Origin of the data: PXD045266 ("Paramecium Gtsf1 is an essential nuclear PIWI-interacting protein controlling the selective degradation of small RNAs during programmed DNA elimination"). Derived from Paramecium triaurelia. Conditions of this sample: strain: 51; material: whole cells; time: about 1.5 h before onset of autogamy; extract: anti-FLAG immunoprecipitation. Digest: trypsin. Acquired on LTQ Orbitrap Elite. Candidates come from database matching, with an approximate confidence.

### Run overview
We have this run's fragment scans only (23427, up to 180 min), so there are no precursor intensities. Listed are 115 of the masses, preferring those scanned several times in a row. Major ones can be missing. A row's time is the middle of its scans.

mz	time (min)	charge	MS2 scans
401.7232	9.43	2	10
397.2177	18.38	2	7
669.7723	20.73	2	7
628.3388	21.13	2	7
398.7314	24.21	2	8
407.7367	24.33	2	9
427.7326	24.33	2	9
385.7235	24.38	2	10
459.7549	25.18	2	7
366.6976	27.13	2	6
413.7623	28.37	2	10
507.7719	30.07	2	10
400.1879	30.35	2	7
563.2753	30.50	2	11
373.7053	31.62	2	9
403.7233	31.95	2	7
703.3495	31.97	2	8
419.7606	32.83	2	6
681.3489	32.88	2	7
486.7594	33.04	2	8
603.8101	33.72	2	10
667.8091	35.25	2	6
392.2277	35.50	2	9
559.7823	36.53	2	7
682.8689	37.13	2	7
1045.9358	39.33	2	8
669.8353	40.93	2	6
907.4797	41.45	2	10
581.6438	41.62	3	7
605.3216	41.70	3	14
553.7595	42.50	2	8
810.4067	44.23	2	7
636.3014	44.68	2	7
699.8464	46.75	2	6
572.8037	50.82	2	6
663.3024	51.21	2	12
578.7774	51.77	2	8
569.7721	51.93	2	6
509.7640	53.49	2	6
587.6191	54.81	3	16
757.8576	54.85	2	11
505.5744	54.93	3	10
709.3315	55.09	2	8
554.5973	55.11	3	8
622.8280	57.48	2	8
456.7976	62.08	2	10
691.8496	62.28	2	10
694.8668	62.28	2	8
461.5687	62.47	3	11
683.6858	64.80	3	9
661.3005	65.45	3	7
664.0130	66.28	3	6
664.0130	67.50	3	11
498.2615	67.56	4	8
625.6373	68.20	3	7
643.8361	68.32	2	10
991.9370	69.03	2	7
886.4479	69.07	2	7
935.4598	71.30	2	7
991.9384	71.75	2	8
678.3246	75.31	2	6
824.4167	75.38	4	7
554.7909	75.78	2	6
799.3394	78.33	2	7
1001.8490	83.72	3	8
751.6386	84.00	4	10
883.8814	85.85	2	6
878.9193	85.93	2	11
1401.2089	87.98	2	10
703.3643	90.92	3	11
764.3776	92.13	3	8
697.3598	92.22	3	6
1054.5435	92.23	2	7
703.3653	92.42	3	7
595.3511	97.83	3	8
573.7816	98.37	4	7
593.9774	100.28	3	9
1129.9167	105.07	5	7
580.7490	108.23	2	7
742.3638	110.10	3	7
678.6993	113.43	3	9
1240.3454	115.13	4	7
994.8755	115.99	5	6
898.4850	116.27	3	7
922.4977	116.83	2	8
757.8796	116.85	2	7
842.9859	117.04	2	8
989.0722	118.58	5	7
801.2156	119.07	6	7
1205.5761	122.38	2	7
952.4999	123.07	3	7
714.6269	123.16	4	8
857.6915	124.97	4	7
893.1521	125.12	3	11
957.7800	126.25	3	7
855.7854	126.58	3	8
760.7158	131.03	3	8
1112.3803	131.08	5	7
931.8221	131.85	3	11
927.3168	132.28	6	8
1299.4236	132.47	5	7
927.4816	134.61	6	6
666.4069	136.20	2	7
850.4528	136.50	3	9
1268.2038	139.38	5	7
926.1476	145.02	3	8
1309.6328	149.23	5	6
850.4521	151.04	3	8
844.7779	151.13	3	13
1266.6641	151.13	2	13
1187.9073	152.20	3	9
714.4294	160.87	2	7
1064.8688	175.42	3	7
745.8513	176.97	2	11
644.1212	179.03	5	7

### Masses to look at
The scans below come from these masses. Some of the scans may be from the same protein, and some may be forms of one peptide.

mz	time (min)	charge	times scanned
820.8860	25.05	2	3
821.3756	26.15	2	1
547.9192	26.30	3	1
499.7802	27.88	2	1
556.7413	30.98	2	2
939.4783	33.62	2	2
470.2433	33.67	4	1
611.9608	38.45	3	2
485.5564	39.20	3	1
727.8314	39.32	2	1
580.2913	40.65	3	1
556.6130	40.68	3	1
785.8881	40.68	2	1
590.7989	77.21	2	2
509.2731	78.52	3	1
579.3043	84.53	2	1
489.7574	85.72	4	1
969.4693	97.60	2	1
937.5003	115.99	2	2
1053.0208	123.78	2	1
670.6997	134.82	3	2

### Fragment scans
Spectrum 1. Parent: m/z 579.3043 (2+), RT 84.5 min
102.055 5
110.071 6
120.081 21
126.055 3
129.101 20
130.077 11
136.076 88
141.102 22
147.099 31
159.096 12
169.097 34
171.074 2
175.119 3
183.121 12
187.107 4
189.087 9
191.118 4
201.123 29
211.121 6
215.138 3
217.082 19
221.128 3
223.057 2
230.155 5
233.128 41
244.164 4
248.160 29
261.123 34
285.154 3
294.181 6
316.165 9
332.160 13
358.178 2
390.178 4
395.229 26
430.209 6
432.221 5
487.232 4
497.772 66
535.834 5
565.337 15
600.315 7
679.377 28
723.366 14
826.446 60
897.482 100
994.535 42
Best candidate: YPAFNGIFTK
Reliability: 0.99
Other possibilities: none close
Source protein: Uncharacterized protein (POCTA_138.1.T0090058, A0A8S1SCR8, Paramecium octaurelia)
Labelled peaks: 120.081 = F immonium, 129.101 = y1-H2O, 136.076 = Y immonium, 141.102 = int(PA-CO), 169.097 = int(PA), 233.128 = a2, 248.160 = y2, 261.123 = b2, 285.154 = int(NGI), 316.165 = int(PAF), 332.160 = b3, 390.178 = int(AFNG), 395.229 = y3, 430.209 = int(PAFN), 432.221 = int(FNGI), 487.232 = int(PAFNG), 497.772 = y9(2+), 565.337 = y5, 600.315 = int(PAFNGI), 679.377 = y6, 826.446 = y7, 897.482 = y8, 994.535 = y9

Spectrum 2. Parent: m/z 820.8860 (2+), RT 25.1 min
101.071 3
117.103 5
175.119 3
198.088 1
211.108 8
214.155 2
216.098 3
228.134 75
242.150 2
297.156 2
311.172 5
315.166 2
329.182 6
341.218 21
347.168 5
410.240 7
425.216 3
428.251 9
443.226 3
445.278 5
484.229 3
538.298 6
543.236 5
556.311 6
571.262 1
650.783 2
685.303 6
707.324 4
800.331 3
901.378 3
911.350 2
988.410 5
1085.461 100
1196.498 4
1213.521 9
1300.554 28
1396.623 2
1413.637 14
Best candidate: VQISQPSTDNSHGDR
Reliability: 0.99
Other possibilities: none close
Source protein: Uncharacterized protein (POCTA_138.1.T0090058, A0A8S1SCR8, Paramecium octaurelia)
Labelled peaks: 101.071 = Q immonium, 175.119 = y1, 198.088 = int(SQ-H2O), 211.108 = b2-NH3, 214.155 = int(QI-CO), 216.098 = int(SQ), 228.134 = b2, 242.150 = int(QI), 311.172 = int(QIS-H2O), 329.182 = int(QIS), 341.218 = b3, 347.168 = y3, 410.240 = b4-H2O, 428.251 = b4, 484.229 = y4, 538.298 = b5-H2O, 543.236 = y10(2+), 556.311 = b5, 571.262 = y5, 650.783 = y12(2+), 685.303 = y6, 707.324 = y13(2+), 800.331 = y7, 901.378 = y8, 988.410 = y9, 1085.461 = y10, 1196.498 = y11-NH3, 1213.521 = y11, 1300.554 = y12, 1396.623 = y13-NH3, 1413.637 = y13

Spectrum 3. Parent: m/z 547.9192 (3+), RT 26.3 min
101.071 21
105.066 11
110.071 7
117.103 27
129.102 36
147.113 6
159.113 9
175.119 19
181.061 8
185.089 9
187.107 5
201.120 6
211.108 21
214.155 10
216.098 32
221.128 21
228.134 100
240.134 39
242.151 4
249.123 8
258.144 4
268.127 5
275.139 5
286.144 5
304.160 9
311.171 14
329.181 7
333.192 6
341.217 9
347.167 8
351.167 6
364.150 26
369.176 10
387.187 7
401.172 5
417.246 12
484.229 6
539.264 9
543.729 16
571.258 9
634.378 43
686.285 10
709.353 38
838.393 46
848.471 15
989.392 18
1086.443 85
Relative to scan 2, this peptide measures about 0.98 Da heavier. Shared peaks include scan 2's b2, b3, y1, y3, y4 and y5. Shifted by that mass, divided by the ion's charge: that scan's y6 to 686.285, y9 to 989.392, y10 to 1086.443, y10(2+) to 543.729.
Best candidate: VQISQPSTDN[Deamidated]SHGDR
Reliability: 0.99
Other possibilities: none close
Source protein: Uncharacterized protein (POCTA_138.1.T0090058, A0A8S1SCR8, Paramecium octaurelia)
Labelled peaks: 101.071 = Q immonium, 110.071 = H immonium, 175.119 = y1, 211.108 = b2-NH3, 228.134 = b2, 311.171 = int(QIS-H2O), 329.181 = int(QIS), 341.217 = b3, 347.167 = y3, 484.229 = y4, 543.729 = y10(2+), 571.258 = y5, 686.285 = y6, 989.392 = y9, 1086.443 = y10

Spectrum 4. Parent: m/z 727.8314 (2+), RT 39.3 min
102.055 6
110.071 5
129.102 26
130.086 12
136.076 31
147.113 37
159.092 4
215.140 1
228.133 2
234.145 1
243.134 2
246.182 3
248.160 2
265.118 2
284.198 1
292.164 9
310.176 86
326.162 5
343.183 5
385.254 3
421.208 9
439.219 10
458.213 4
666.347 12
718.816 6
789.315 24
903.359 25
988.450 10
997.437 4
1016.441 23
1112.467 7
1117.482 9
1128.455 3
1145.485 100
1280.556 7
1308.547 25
Best candidate: WRDSEDNLEYK
Reliability: 0.99
Other possibilities: none close
Source protein: Uncharacterized protein (POCTA_138.1.T0090058, A0A8S1SCR8, Paramecium octaurelia)
Labelled peaks: 102.055 = E immonium, 129.102 = y1-H2O, 130.086 = y1-NH3, 136.076 = Y immonium, 147.113 = y1, 159.092 = W immonium, 215.140 = int(LE-CO), 228.133 = int(NL), 243.134 = int(LE), 292.164 = y2-H2O, 310.176 = y2, 326.162 = b2-NH3, 421.208 = y3-H2O, 439.219 = y3, 458.213 = b3, 666.347 = y5, 789.315 = b6, 903.359 = b7, 988.450 = a8, 997.437 = y8, 1016.441 = b8, 1112.467 = y9, 1128.455 = b9-NH3, 1145.485 = b9, 1280.556 = a10, 1308.547 = b10

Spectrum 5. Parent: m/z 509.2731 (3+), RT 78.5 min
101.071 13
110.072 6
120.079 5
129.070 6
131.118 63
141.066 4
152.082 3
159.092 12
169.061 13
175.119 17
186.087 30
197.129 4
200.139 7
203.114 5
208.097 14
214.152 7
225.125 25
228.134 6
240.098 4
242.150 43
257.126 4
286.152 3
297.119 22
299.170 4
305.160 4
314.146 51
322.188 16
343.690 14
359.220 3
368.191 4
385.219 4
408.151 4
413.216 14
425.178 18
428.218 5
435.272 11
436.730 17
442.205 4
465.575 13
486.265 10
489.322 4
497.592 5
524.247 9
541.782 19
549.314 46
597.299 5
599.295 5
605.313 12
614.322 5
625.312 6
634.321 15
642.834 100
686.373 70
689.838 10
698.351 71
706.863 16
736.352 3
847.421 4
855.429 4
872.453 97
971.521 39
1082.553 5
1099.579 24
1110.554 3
Best candidate: LQGQQVWHNIFR
Reliability: 0.99
Other possibilities: none close
Source protein: Uncharacterized protein (POCTA_138.1.T0090058, A0A8S1SCR8, Paramecium octaurelia)
Labelled peaks: 101.071 = Q immonium, 110.072 = H immonium, 120.079 = F immonium, 159.092 = W immonium, 175.119 = y1, 186.087 = int(QG), 200.139 = int(QV-CO), 214.152 = a2, 225.125 = b2-NH3, 228.134 = int(QV), 242.150 = b2, 257.126 = int(QQ), 299.170 = b3, 305.160 = y2-NH3, 314.146 = int(QGQ), 322.188 = y2, 343.690 = y5(2+), 413.216 = int(GQQV), 428.218 = y6-NH3(2+), 435.272 = y3, 436.730 = y6(2+), 442.205 = int(QGQQ), 486.265 = y7(2+), 541.782 = y8-NH3(2+), 549.314 = y4, 614.322 = y9(2+), 634.321 = y10-NH3(2+), 642.834 = y10(2+), 686.373 = y5, 698.351 = y11-NH3(2+), 706.863 = y11(2+), 855.429 = y6-NH3, 872.453 = y6, 971.521 = y7, 1082.553 = y8-NH3, 1099.579 = y8

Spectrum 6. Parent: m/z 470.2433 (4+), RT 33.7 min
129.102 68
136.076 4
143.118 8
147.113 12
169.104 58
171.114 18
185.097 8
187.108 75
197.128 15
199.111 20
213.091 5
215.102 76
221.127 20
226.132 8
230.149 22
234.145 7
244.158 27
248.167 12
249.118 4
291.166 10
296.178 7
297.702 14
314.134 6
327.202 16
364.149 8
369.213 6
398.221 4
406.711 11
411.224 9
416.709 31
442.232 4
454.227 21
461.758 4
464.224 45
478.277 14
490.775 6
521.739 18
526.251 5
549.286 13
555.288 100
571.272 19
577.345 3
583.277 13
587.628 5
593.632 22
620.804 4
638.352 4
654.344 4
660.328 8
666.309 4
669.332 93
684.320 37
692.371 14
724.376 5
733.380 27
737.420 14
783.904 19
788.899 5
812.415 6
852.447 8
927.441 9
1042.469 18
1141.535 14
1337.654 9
Best candidate: VDPTKPVVDDKTEYGSK
Reliability: 0.99
Other possibilities: none close
Source protein: Uncharacterized protein (POCTA_138.1.T0090058, A0A8S1SCR8, Paramecium octaurelia)
Labelled peaks: 129.102 = y1-H2O, 136.076 = Y immonium, 147.113 = y1, 187.108 = a2, 197.128 = int(PV), 215.102 = b2, 230.149 = int(TK), 234.145 = y2, 291.166 = y3, 314.134 = int(DPT), 327.202 = int(PTK), 369.213 = b7(2+), 406.711 = y7(2+), 411.224 = int(PVVD), 442.232 = int(DPTK), 454.227 = y4, 464.224 = y8(2+), 521.739 = y9(2+), 526.251 = int(PVVDD), 555.288 = y15(3+), 571.272 = y10(2+), 583.277 = y5, 593.632 = y16(3+), 620.804 = y11(2+), 638.352 = b6, 654.344 = int(PVVDDK), 660.328 = y12-H2O(2+), 666.309 = y6-H2O, 669.332 = y12(2+), 684.320 = y6, 724.376 = y13-H2O(2+), 733.380 = y13(2+), 737.420 = b7, 783.904 = y14(2+), 812.415 = y7, 927.441 = y8, 1042.469 = y9, 1141.535 = y10, 1337.654 = y12

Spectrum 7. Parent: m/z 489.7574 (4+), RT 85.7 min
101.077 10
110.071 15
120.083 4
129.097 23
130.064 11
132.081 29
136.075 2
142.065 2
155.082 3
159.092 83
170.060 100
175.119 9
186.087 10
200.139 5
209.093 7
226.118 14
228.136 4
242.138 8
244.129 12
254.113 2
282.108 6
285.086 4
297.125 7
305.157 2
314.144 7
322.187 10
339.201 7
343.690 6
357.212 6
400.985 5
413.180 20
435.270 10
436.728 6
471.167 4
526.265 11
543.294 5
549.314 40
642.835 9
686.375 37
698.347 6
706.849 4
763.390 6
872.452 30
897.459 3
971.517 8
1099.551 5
Best candidate: WDKLQGQQVWHNIFR picked at isotope +1
Reliability: 0.99
Other possibilities: none close
Source protein: Uncharacterized protein (POCTA_138.1.T0090058, A0A8S1SCR8, Paramecium octaurelia)
Labelled peaks: 110.071 = H immonium, 120.083 = F immonium, 159.092 = W immonium, 175.119 = y1, 186.087 = int(QG), 200.139 = int(QV-CO), 228.136 = int(QV), 244.129 = int(DK), 305.157 = y2-NH3, 314.144 = int(QGQ), 322.187 = y2, 343.690 = y5(2+), 357.212 = int(DKL), 413.180 = b3-NH3, 435.270 = y3, 436.728 = y6(2+), 526.265 = b4-NH3, 543.294 = b4, 549.314 = y4, 642.835 = y10(2+), 686.375 = y5, 698.347 = y11-NH3(2+), 706.849 = y11(2+), 763.390 = y12(2+), 872.452 = y6, 971.517 = y7

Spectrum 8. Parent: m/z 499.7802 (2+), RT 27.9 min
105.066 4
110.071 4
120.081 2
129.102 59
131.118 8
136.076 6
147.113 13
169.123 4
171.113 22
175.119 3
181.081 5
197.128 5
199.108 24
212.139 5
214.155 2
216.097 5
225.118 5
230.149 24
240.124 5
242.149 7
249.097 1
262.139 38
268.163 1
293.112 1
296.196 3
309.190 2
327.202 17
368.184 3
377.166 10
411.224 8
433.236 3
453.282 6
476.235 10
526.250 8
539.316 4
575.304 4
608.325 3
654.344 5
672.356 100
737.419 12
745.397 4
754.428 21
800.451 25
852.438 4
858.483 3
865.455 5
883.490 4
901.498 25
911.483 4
Best candidate: PTKPVVDDK
Reliability: 0.99
Other possibilities: none close
Source protein: Uncharacterized protein (POCTA_138.1.T0090058, A0A8S1SCR8, Paramecium octaurelia)
Labelled peaks: 129.102 = y1-H2O, 147.113 = y1, 171.113 = a2, 197.128 = int(PV), 199.108 = b2, 212.139 = int(TK-H2O), 230.149 = int(TK), 262.139 = y2, 296.196 = int(PVV), 309.190 = b3-H2O, 327.202 = b3, 377.166 = y3, 411.224 = int(PVVD), 476.235 = y4, 526.250 = int(PVVDD), 575.304 = y5, 654.344 = y6-H2O, 672.356 = y6, 737.419 = b7, 800.451 = y7, 852.438 = b8, 883.490 = y8-H2O, 901.498 = y8

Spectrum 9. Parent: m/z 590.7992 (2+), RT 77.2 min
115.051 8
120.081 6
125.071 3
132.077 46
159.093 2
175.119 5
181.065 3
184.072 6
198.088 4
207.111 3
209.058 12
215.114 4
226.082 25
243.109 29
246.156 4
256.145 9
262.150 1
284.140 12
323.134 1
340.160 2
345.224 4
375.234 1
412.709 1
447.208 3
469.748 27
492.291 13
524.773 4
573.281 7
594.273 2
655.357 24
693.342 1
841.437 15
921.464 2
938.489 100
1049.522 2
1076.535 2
Best candidate: NQPWYFVAR
Reliability: 0.99
Other possibilities: none close
Source protein: Uncharacterized protein (POCTA_138.1.T0090058, A0A8S1SCR8, Paramecium octaurelia)
Labelled peaks: 120.081 = F immonium, 159.093 = W immonium, 175.119 = y1, 215.114 = a2, 226.082 = b2-NH3, 243.109 = b2, 246.156 = y2, 256.145 = int(PW-CO), 284.140 = int(PW), 323.134 = b3-NH3, 340.160 = b3, 345.224 = y3, 412.709 = y6-NH3(2+), 469.748 = y7(2+), 492.291 = y4, 594.273 = int(PWYF), 655.357 = y5, 693.342 = int(PWYFV), 841.437 = y6, 921.464 = y7-NH3, 938.489 = y7, 1049.522 = y8-NH3

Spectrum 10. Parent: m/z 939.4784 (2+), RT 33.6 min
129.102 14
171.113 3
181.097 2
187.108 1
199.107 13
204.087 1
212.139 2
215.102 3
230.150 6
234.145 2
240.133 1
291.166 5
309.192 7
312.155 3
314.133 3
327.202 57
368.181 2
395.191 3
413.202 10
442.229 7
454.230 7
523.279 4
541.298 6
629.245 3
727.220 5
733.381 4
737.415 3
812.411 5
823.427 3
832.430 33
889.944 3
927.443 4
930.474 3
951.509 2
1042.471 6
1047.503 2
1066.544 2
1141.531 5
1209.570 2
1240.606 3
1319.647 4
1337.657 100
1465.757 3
The same neutral mass as scan 6, at another charge and at about the same time. Shared peaks include scan 6's y3, y4, y7, y8, y9, y10, y12 and y13(2+).
Best candidate: VDPTKPVVDDKTEYGSK
Reliability: 0.99
Other possibilities: none close
Source protein: Uncharacterized protein (POCTA_138.1.T0090058, A0A8S1SCR8, Paramecium octaurelia)
Labelled peaks: 129.102 = y1-H2O, 171.113 = int(PT-CO), 181.097 = int(PT-H2O), 187.108 = a2, 199.107 = int(PT), 212.139 = int(TK-H2O), 215.102 = b2, 230.150 = int(TK), 234.145 = y2, 291.166 = y3, 309.192 = int(PTK-H2O), 312.155 = b3, 314.133 = int(DPT), 327.202 = int(PTK), 395.191 = b4-H2O, 413.202 = b4, 442.229 = int(DPTK), 454.230 = y4, 523.279 = b5-H2O, 541.298 = b5, 733.381 = y13(2+), 737.415 = b7, 812.411 = y7, 823.427 = y15-H2O(2+), 832.430 = y15(2+), 889.944 = y16(2+), 927.443 = y8, 930.474 = prec-H2O(2+), 951.509 = b9, 1042.471 = y9, 1066.544 = b10, 1141.531 = y10, 1240.606 = y11, 1319.647 = y12-H2O, 1337.657 = y12, 1465.757 = y13

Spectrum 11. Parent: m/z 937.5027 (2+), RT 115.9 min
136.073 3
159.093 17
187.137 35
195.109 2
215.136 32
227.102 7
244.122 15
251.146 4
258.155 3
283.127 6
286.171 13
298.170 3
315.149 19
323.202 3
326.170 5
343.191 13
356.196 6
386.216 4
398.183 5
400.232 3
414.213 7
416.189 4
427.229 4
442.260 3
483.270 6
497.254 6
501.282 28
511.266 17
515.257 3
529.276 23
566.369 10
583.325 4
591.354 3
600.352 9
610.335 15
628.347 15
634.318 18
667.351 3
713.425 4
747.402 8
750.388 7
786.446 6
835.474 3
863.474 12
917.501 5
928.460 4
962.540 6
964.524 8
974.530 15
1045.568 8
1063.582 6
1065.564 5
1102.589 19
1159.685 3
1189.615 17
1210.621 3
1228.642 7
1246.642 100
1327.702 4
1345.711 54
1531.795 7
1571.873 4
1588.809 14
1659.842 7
Best candidate: TLAGWVGSGAGGIIHLTTY
Reliability: 0.90
Other possibilities: none close
Source protein: Uncharacterized protein (POCTA_138.1.T0090058, A0A8S1SCR8, Paramecium octaurelia)
Labelled peaks: 159.093 = W immonium, 215.136 = b2, 283.127 = y2, 286.171 = b3, 343.191 = b4, 414.213 = int(AGWV), 497.254 = y4, 501.282 = a5, 511.266 = b5-H2O, 529.276 = b5, 600.352 = a6, 610.335 = b6-H2O, 628.347 = b6, 634.318 = y5, 667.351 = b7-H2O, 747.402 = y6, 917.501 = y8, 974.530 = y9, 1045.568 = y10, 1102.589 = y11, 1189.615 = y12, 1228.642 = y13-H2O, 1246.642 = y13, 1327.702 = y14-H2O, 1345.711 = y14, 1531.795 = y15, 1588.809 = y16, 1659.842 = y17

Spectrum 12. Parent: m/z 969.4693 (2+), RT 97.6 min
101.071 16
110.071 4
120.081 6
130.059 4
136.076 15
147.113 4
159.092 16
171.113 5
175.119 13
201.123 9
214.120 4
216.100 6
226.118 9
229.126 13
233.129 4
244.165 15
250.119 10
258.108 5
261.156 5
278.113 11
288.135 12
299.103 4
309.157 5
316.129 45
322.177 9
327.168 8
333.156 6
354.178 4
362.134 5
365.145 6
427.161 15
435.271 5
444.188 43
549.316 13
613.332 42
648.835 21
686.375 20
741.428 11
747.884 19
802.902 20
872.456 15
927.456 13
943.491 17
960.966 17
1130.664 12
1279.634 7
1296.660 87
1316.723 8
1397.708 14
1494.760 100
Best candidate: WEQPTPQQAWHNLFR
Reliability: 0.45
Other possibilities: WEQPTPQQAWHNIFR - 0.45
Mass alone cannot separate the I and L versions.
Source protein: Uncharacterized protein (POCTA_138.1.T0090058, A0A8S1SCR8, Paramecium octaurelia)
Labelled peaks for the first candidate: 101.071 = Q immonium, 110.071 = H immonium, 120.081 = F immonium, 159.092 = W immonium, 175.119 = y1, 226.118 = int(QP), 258.108 = int(EQ), 288.135 = a2, 309.157 = int(QPT-H2O), 316.129 = b2, 327.168 = int(QPT), 354.178 = int(PQQ), 427.161 = b3-NH3, 435.271 = y3, 444.188 = b3, 549.316 = y4, 648.835 = y10(2+), 686.375 = y5, 747.884 = y12(2+), 802.902 = y13-H2O(2+), 872.456 = y6, 943.491 = y7, 960.966 = prec-NH3(2+), 1279.634 = y10-NH3, 1296.660 = y10, 1397.708 = y11, 1494.760 = y12

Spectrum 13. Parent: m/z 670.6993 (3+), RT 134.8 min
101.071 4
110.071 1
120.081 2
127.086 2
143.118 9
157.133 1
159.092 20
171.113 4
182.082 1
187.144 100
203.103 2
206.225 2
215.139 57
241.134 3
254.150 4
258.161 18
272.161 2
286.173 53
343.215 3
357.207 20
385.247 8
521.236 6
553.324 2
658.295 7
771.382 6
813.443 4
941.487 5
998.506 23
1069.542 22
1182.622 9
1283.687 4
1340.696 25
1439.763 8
Best candidate: TLAVWVGTLAGGILHHTTY
Reliability: 0.50
Other possibilities: TLAVWVGTIAGGILHHTTY - 0.50
Mass alone cannot separate the I and L versions.
Source protein: Uncharacterized protein (POCTA_138.1.T0090058, A0A8S1SCR8, Paramecium octaurelia)
Labelled peaks for the first candidate: 110.071 = H immonium, 143.118 = int(AV-CO), 159.092 = W immonium, 171.113 = int(AV), 182.082 = y1, 187.144 = a2, 203.103 = int(TT), 215.139 = b2, 254.150 = int(GTL-H2O), 272.161 = int(GTL), 286.173 = b3, 385.247 = b4, 521.236 = y4, 658.295 = y5, 771.382 = y6, 941.487 = y8, 998.506 = y9, 1069.542 = y10, 1182.622 = y11, 1283.687 = y12, 1340.696 = y13, 1439.763 = y14

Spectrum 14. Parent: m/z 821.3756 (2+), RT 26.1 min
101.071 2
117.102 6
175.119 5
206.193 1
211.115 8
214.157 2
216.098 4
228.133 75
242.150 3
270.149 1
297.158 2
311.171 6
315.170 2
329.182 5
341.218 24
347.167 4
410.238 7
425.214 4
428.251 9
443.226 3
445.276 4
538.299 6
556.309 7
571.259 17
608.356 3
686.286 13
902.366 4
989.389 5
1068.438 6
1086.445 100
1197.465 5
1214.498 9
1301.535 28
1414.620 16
The same neutral mass as scan 3, in a different charge state and at about the same time. Recurring here: that scan's b2, b3, y1, y3, y5, y6, y9 and y10.
Best candidate: VQISQPSTDN[Deamidated]SHGDR
Reliability: 0.99
Other possibilities: none close
Source protein: Uncharacterized protein (POCTA_138.1.T0090058, A0A8S1SCR8, Paramecium octaurelia)
Labelled peaks: 101.071 = Q immonium, 175.119 = y1, 216.098 = int(SQ), 228.133 = b2, 242.150 = int(QI), 311.171 = int(QIS-H2O), 329.182 = int(QIS), 341.218 = b3, 347.167 = y3, 410.238 = b4-H2O, 428.251 = b4, 538.299 = b5-H2O, 556.309 = b5, 571.259 = y5, 686.286 = y6, 902.366 = y8, 989.389 = y9, 1068.438 = y10-H2O, 1086.445 = y10, 1214.498 = y11, 1301.535 = y12, 1414.620 = y13

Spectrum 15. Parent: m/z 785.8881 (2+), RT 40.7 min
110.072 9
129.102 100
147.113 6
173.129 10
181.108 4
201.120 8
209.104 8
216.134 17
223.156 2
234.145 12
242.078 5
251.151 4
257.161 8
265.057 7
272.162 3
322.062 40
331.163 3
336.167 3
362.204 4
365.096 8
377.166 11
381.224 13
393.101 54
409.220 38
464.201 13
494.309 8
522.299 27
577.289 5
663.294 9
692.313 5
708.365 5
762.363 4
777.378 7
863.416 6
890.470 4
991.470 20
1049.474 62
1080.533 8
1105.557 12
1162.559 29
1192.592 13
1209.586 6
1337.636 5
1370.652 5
Best candidate: TVAHIGETVGDEQSK
Reliability: 0.99
Other possibilities: none close
Source protein: Uncharacterized protein (POCTA_138.1.T0090058, A0A8S1SCR8, Paramecium octaurelia)
Labelled peaks: 110.072 = H immonium, 129.102 = y1-H2O, 147.113 = y1, 173.129 = a2, 181.108 = int(AH-CO), 209.104 = int(AH), 216.134 = y2-H2O, 223.156 = int(HI-CO), 234.145 = y2, 251.151 = int(HI), 272.162 = b3, 362.204 = y3, 381.224 = a4, 409.220 = b4, 494.309 = a5, 522.299 = b5, 663.294 = y6, 708.365 = b7, 762.363 = y7, 777.378 = prec-NH3(2+), 863.416 = y8, 890.470 = b9-H2O, 1049.474 = y10, 1080.533 = b11, 1162.559 = y11, 1337.636 = b13, 1370.652 = y13

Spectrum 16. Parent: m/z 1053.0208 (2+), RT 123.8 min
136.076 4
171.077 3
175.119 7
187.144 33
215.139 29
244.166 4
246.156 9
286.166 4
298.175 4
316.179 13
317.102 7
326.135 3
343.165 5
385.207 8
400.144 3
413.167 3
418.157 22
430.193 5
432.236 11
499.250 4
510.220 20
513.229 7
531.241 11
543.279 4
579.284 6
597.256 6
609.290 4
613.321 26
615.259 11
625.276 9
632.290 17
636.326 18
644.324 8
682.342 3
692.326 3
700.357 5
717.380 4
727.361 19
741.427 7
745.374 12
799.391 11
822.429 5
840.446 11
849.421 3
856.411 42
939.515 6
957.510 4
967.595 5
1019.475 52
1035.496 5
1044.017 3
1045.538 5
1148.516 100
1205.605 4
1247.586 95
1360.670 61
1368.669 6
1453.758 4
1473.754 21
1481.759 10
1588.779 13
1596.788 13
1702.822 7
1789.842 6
Best candidate: TLTSNDLLVEYGYGFWAR
Reliability: 0.99
Other possibilities: none close
Source protein: Uncharacterized protein (POCTA_138.1.T0090058, A0A8S1SCR8, Paramecium octaurelia)
Labelled peaks: 136.076 = Y immonium, 175.119 = y1, 187.144 = a2, 215.139 = b2, 246.156 = y2, 298.175 = b3-H2O, 385.207 = b4-H2O, 418.157 = int(TSND), 430.193 = int(SNDL), 432.236 = y3, 499.250 = b5-H2O, 615.259 = b6-NH3, 632.290 = b6, 636.326 = y5, 717.380 = a7, 727.361 = b7-H2O, 745.374 = b7, 799.391 = y6, 840.446 = b8-H2O, 856.411 = y7, 939.515 = b9-H2O, 1019.475 = y8, 1044.017 = prec-H2O(2+), 1148.516 = y9, 1247.586 = y10, 1360.670 = y11, 1473.754 = y12, 1588.779 = y13, 1702.822 = y14, 1789.842 = y15

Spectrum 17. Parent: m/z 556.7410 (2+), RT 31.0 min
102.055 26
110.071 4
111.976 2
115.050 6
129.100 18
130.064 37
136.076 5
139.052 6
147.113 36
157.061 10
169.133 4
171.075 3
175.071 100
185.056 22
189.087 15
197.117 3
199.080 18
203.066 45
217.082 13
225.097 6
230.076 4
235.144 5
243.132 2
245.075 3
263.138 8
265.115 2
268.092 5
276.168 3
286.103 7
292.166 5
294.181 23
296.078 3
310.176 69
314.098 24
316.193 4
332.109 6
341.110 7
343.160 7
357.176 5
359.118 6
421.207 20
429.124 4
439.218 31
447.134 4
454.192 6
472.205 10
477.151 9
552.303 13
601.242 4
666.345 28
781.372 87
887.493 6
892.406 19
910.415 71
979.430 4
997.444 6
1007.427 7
Compared with scan 4, this peptide measures about 342.18 Da lighter. The peaks in common include that scan's y1, y2, y3, y5 and y8. Shifted by that mass: that scan's b6 to 447.134 (b4 here).
Best candidate: DSEDNLEYK
Reliability: 0.99
Other possibilities: none close
Source protein: Uncharacterized protein (POCTA_138.1.T0090058, A0A8S1SCR8, Paramecium octaurelia)
Labelled peaks: 102.055 = E immonium, 136.076 = Y immonium, 147.113 = y1, 175.071 = a2, 185.056 = b2-H2O, 189.087 = int(SE-CO), 203.066 = b2, 217.082 = int(SE), 230.076 = int(DN), 243.132 = int(LE), 245.075 = int(ED), 292.166 = y2-H2O, 310.176 = y2, 314.098 = b3-H2O, 332.109 = b3, 341.110 = int(EDN-H2O), 343.160 = int(DNL), 357.176 = int(NLE), 359.118 = int(EDN), 421.207 = y3-H2O, 429.124 = b4-H2O, 439.218 = y3, 447.134 = b4, 472.205 = int(EDNL), 552.303 = y4, 666.345 = y5, 781.372 = y6, 892.406 = y7-H2O, 910.415 = y7, 979.430 = y8-H2O, 997.444 = y8

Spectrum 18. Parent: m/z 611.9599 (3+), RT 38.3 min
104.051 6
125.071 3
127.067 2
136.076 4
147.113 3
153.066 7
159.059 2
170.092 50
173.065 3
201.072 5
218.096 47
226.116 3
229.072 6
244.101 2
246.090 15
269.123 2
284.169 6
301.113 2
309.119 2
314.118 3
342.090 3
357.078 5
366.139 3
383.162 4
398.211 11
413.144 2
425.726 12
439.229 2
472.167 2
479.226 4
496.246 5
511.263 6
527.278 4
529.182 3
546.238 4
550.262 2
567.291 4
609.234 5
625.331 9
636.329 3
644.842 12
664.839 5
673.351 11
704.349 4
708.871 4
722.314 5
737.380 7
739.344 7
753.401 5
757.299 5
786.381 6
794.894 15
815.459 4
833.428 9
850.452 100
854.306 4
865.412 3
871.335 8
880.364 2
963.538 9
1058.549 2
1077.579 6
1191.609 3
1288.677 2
Best candidate: NMN[Deamidated]GAGPNNLPQNINHK
Reliability: 0.99
Other possibilities: none close
Source protein: Uncharacterized protein (POCTA_138.1.T0090058, A0A8S1SCR8, Paramecium octaurelia)
Labelled peaks: 104.051 = M immonium, 147.113 = y1, 218.096 = a2, 226.116 = int(PQ), 246.090 = b2, 269.123 = int(GPN), 284.169 = y2, 301.113 = int(N[Deamidated]GAG), 398.211 = y3, 425.726 = y7(2+), 439.229 = int(PNNL), 567.291 = int(PQNIN), 636.329 = y11-NH3(2+), 644.842 = y11(2+), 664.839 = y12-NH3(2+), 673.351 = y12(2+), 704.349 = int(PQNINH), 708.871 = y13(2+), 737.380 = y14(2+), 753.401 = y6, 757.299 = b8, 786.381 = y15-NH3(2+), 794.894 = y15(2+), 833.428 = y7-NH3, 850.452 = y7, 854.306 = b9-NH3, 871.335 = b9, 963.538 = y8, 1077.579 = y9, 1191.609 = y10, 1288.677 = y11

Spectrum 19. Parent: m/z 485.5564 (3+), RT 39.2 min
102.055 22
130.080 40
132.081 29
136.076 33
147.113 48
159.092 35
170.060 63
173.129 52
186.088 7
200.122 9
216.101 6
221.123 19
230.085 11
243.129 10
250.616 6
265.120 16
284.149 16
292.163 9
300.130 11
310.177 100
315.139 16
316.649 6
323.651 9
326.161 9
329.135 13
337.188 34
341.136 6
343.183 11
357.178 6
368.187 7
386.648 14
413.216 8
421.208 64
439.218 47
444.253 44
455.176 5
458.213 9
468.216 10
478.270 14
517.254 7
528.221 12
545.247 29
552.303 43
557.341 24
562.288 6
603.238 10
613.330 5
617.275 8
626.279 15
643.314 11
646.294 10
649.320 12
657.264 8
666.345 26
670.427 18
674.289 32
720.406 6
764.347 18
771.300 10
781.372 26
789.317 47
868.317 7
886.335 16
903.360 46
The same neutral mass as scan 4, at another charge and at about the same time. The peaks in common include scan 4's b3, b6, b7, y1, y2, y3 and y5.
Best candidate: WRDSEDNLEYK
Reliability: 0.99
Other possibilities: none close
Source protein: Uncharacterized protein (POCTA_138.1.T0090058, A0A8S1SCR8, Paramecium octaurelia)
Labelled peaks: 102.055 = E immonium, 136.076 = Y immonium, 147.113 = y1, 159.092 = W immonium, 310.177 = y2, 326.161 = b2-NH3, 329.135 = b5-NH3(2+), 357.178 = int(NLE), 386.648 = b6-NH3(2+), 421.208 = y3-H2O, 439.218 = y3, 458.213 = b3, 517.254 = a4, 528.221 = b4-NH3, 545.247 = b4, 552.303 = y4, 626.279 = y10-NH3(2+), 646.294 = a5, 649.320 = y5-NH3, 657.264 = b5-NH3, 666.345 = y5, 674.289 = b5, 764.347 = y6-NH3, 771.300 = b6-H2O, 781.372 = y6, 789.317 = b6, 886.335 = b7-NH3, 903.360 = b7

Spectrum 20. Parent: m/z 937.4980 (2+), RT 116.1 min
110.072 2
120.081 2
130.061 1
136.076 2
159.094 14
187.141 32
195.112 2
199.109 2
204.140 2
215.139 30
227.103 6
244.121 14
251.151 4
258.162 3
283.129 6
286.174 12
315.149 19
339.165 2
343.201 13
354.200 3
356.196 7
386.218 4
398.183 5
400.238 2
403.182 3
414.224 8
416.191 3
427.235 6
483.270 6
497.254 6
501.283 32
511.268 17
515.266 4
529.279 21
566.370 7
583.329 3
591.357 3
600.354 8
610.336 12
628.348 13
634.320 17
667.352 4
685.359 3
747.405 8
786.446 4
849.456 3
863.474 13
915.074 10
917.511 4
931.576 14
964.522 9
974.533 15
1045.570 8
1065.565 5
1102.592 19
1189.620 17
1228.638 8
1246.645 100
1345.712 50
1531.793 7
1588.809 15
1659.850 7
Same precursor as scan 11 and at about the same time. Recurring here: that scan's y10, y11, y12, y13, y14, y15, y16 and y17.
Best candidate: TLAGWVGSGAGGIIHLTTY
Reliability: 0.99
Other possibilities: none close
Source protein: Uncharacterized protein (POCTA_138.1.T0090058, A0A8S1SCR8, Paramecium octaurelia)
Labelled peaks: 110.072 = H immonium, 136.076 = Y immonium, 159.094 = W immonium, 215.139 = b2, 251.151 = int(IH), 283.129 = y2, 286.174 = b3, 343.201 = b4, 501.283 = a5, 511.268 = b5-H2O, 529.279 = b5, 600.354 = a6, 610.336 = b6-H2O, 628.348 = b6, 634.320 = y5, 667.352 = b7-H2O, 747.405 = y6, 917.511 = y8, 974.533 = y9, 1045.570 = y10, 1102.592 = y11, 1189.620 = y12, 1228.638 = y13-H2O, 1246.645 = y13, 1345.712 = y14, 1531.793 = y15, 1588.809 = y16, 1659.850 = y17

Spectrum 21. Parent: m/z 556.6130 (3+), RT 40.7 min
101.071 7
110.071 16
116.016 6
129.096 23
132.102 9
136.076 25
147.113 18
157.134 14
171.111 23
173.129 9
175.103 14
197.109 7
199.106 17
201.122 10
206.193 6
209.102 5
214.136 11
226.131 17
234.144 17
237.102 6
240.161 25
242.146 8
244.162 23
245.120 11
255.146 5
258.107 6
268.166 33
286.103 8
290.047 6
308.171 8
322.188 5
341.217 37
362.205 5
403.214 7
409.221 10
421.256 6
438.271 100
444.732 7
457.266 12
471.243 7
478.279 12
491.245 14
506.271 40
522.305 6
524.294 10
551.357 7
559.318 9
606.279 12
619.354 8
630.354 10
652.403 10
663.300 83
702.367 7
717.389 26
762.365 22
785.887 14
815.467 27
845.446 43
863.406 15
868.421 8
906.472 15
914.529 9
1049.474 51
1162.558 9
Compared with scan 15, the neutral mass is about 97.06 Da heavier. Recurring here: that scan's y1, y2, y3, y6, y7, y8, y10 and y11. Shifted by that mass: scan 15's b4 to 506.271 (b5 here), b5 to 619.354 (b6 here).
Best candidate: PTVAHIGETVGDEQSK
Reliability: 0.99
Other possibilities: none close
Source protein: Uncharacterized protein (POCTA_138.1.T0090058, A0A8S1SCR8, Paramecium octaurelia)
Labelled peaks: 101.071 = Q immonium, 110.071 = H immonium, 147.113 = y1, 171.111 = a2, 199.106 = b2, 234.144 = y2, 308.171 = int(VAH), 322.188 = int(AHI), 362.205 = y3, 403.214 = b8(2+), 409.221 = int(TVAH), 421.256 = int(VAHI), 444.732 = b9-H2O(2+), 478.279 = a5, 491.245 = y4, 506.271 = b5, 606.279 = y5, 619.354 = b6, 663.300 = y6, 762.365 = y7, 785.887 = y15(2+), 863.406 = y8, 906.472 = b9, 1049.474 = y10, 1162.558 = y11

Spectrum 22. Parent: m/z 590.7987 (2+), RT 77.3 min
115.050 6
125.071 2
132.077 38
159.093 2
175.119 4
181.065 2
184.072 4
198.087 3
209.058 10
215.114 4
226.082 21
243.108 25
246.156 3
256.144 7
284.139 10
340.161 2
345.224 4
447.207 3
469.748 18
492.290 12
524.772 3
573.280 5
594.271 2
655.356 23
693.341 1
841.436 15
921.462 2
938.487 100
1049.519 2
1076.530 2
Same precursor as scan 9 and at about the same time. The peaks in common include that scan's y1, y2, y3, y4, y5, y6, y7 and y7(2+).
Best candidate: NQPWYFVAR
Reliability: 0.99
Other possibilities: none close
Source protein: Uncharacterized protein (POCTA_138.1.T0090058, A0A8S1SCR8, Paramecium octaurelia)
Labelled peaks: 159.093 = W immonium, 175.119 = y1, 215.114 = a2, 226.082 = b2-NH3, 243.108 = b2, 246.156 = y2, 256.144 = int(PW-CO), 284.139 = int(PW), 340.161 = b3, 345.224 = y3, 469.748 = y7(2+), 492.290 = y4, 594.271 = int(PWYF), 655.356 = y5, 693.341 = int(PWYFV), 841.436 = y6, 921.462 = y7-NH3, 938.487 = y7, 1049.519 = y8-NH3

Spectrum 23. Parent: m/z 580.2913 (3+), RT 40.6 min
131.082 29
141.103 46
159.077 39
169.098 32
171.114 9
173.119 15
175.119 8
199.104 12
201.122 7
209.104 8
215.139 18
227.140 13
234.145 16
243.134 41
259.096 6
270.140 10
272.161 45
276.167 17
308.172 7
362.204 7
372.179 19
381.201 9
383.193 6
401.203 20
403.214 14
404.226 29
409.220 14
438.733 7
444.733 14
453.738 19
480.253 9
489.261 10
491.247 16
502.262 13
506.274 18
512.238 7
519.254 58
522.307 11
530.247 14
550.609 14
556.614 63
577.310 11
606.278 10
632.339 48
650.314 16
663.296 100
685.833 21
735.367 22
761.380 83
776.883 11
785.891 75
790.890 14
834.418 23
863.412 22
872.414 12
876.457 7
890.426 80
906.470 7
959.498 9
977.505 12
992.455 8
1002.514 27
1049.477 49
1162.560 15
Against scan 21, this peptide measures about 71.03 Da heavier. Recurring here: scan 21's y3, y4, y5, y6, y8, y10, y11 and y15(2+). Shifted by that mass, divided by the ion's charge: that scan's b5 to 577.310 (b6 here), b8(2+) to 438.733 (b9(2+) here), b9 to 977.505 (b10 here).
Best candidate: APTVAHIGETVGDEQSK
Reliability: 0.99
Other possibilities: none close
Source protein: Uncharacterized protein (POCTA_138.1.T0090058, A0A8S1SCR8, Paramecium octaurelia)
Labelled peaks: 141.103 = a2, 169.098 = b2, 234.145 = y2, 272.161 = int(TVA), 308.172 = int(VAH), 362.204 = y3, 401.203 = int(IGET), 409.220 = int(TVAH), 438.733 = b9(2+), 480.253 = b10-H2O(2+), 489.261 = b10(2+), 491.247 = y4, 506.274 = int(PTVAH), 556.614 = y16(3+), 577.310 = b6, 606.278 = y5, 650.314 = y12(2+), 663.296 = y6, 685.833 = y13(2+), 735.367 = y14(2+), 776.883 = y15-H2O(2+), 785.891 = y15(2+), 834.418 = y16(2+), 863.412 = y8, 876.457 = b9, 959.498 = b10-H2O, 977.505 = b10, 992.455 = y9, 1049.477 = y10, 1162.560 = y11

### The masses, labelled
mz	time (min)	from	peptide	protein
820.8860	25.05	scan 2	VQISQPSTDNSHGDR	Uncharacterized protein (A0A8S1SCR8)
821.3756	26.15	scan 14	VQISQPSTDN[Deamidated]SHGDR	Uncharacterized protein (A0A8S1SCR8)
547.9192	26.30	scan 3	VQISQPSTDN[Deamidated]SHGDR	Uncharacterized protein (A0A8S1SCR8)
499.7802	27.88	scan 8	PTKPVVDDK	Uncharacterized protein (A0A8S1SCR8)
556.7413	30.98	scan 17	DSEDNLEYK	Uncharacterized protein (A0A8S1SCR8)
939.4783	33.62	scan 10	VDPTKPVVDDKTEYGSK	Uncharacterized protein (A0A8S1SCR8)
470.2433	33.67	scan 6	VDPTKPVVDDKTEYGSK	Uncharacterized protein (A0A8S1SCR8)
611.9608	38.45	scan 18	NMN[Deamidated]GAGPNNLPQNINHK	Uncharacterized protein (A0A8S1SCR8)
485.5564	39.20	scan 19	WRDSEDNLEYK	Uncharacterized protein (A0A8S1SCR8)
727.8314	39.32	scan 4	WRDSEDNLEYK	Uncharacterized protein (A0A8S1SCR8)
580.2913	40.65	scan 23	APTVAHIGETVGDEQSK	Uncharacterized protein (A0A8S1SCR8)
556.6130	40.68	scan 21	PTVAHIGETVGDEQSK	Uncharacterized protein (A0A8S1SCR8)
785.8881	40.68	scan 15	TVAHIGETVGDEQSK	Uncharacterized protein (A0A8S1SCR8)
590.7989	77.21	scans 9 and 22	NQPWYFVAR	Uncharacterized protein (A0A8S1SCR8)
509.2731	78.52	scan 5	LQGQQVWHNIFR	Uncharacterized protein (A0A8S1SCR8)
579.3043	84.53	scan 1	YPAFNGIFTK	Uncharacterized protein (A0A8S1SCR8)
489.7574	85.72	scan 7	WDKLQGQQVWHNIFR picked at isotope +1	Uncharacterized protein (A0A8S1SCR8)
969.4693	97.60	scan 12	WEQPTPQQAWHNLFR (I or L uncertain)	Uncharacterized protein (A0A8S1SCR8)
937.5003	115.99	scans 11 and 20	TLAGWVGSGAGGIIHLTTY	Uncharacterized protein (A0A8S1SCR8)
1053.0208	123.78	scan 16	TLTSNDLLVEYGYGFWAR	Uncharacterized protein (A0A8S1SCR8)
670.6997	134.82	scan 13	TLAVWVGTLAGGILHHTTY (I or L uncertain)	Uncharacterized protein (A0A8S1SCR8)

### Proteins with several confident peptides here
- Scans 1, 2, 3, 4, 5, 6, 7, 8, 9, 10, 11, 12, 13, 14, 15, 16, 17, 18, 19, 20, 21, 22 and 23: 17 peptides of Uncharacterized protein (POCTA_138.1.T0090058, A0A8S1SCR8, Paramecium octaurelia). These scans cover residues 1398-1446, 1450-1466, 1492-1502, 1566-1582, 1593-1610, 1624-1632, 1738-1747, 1791-1807, 1820-1834 and 1850-1868 of its 7602 residues.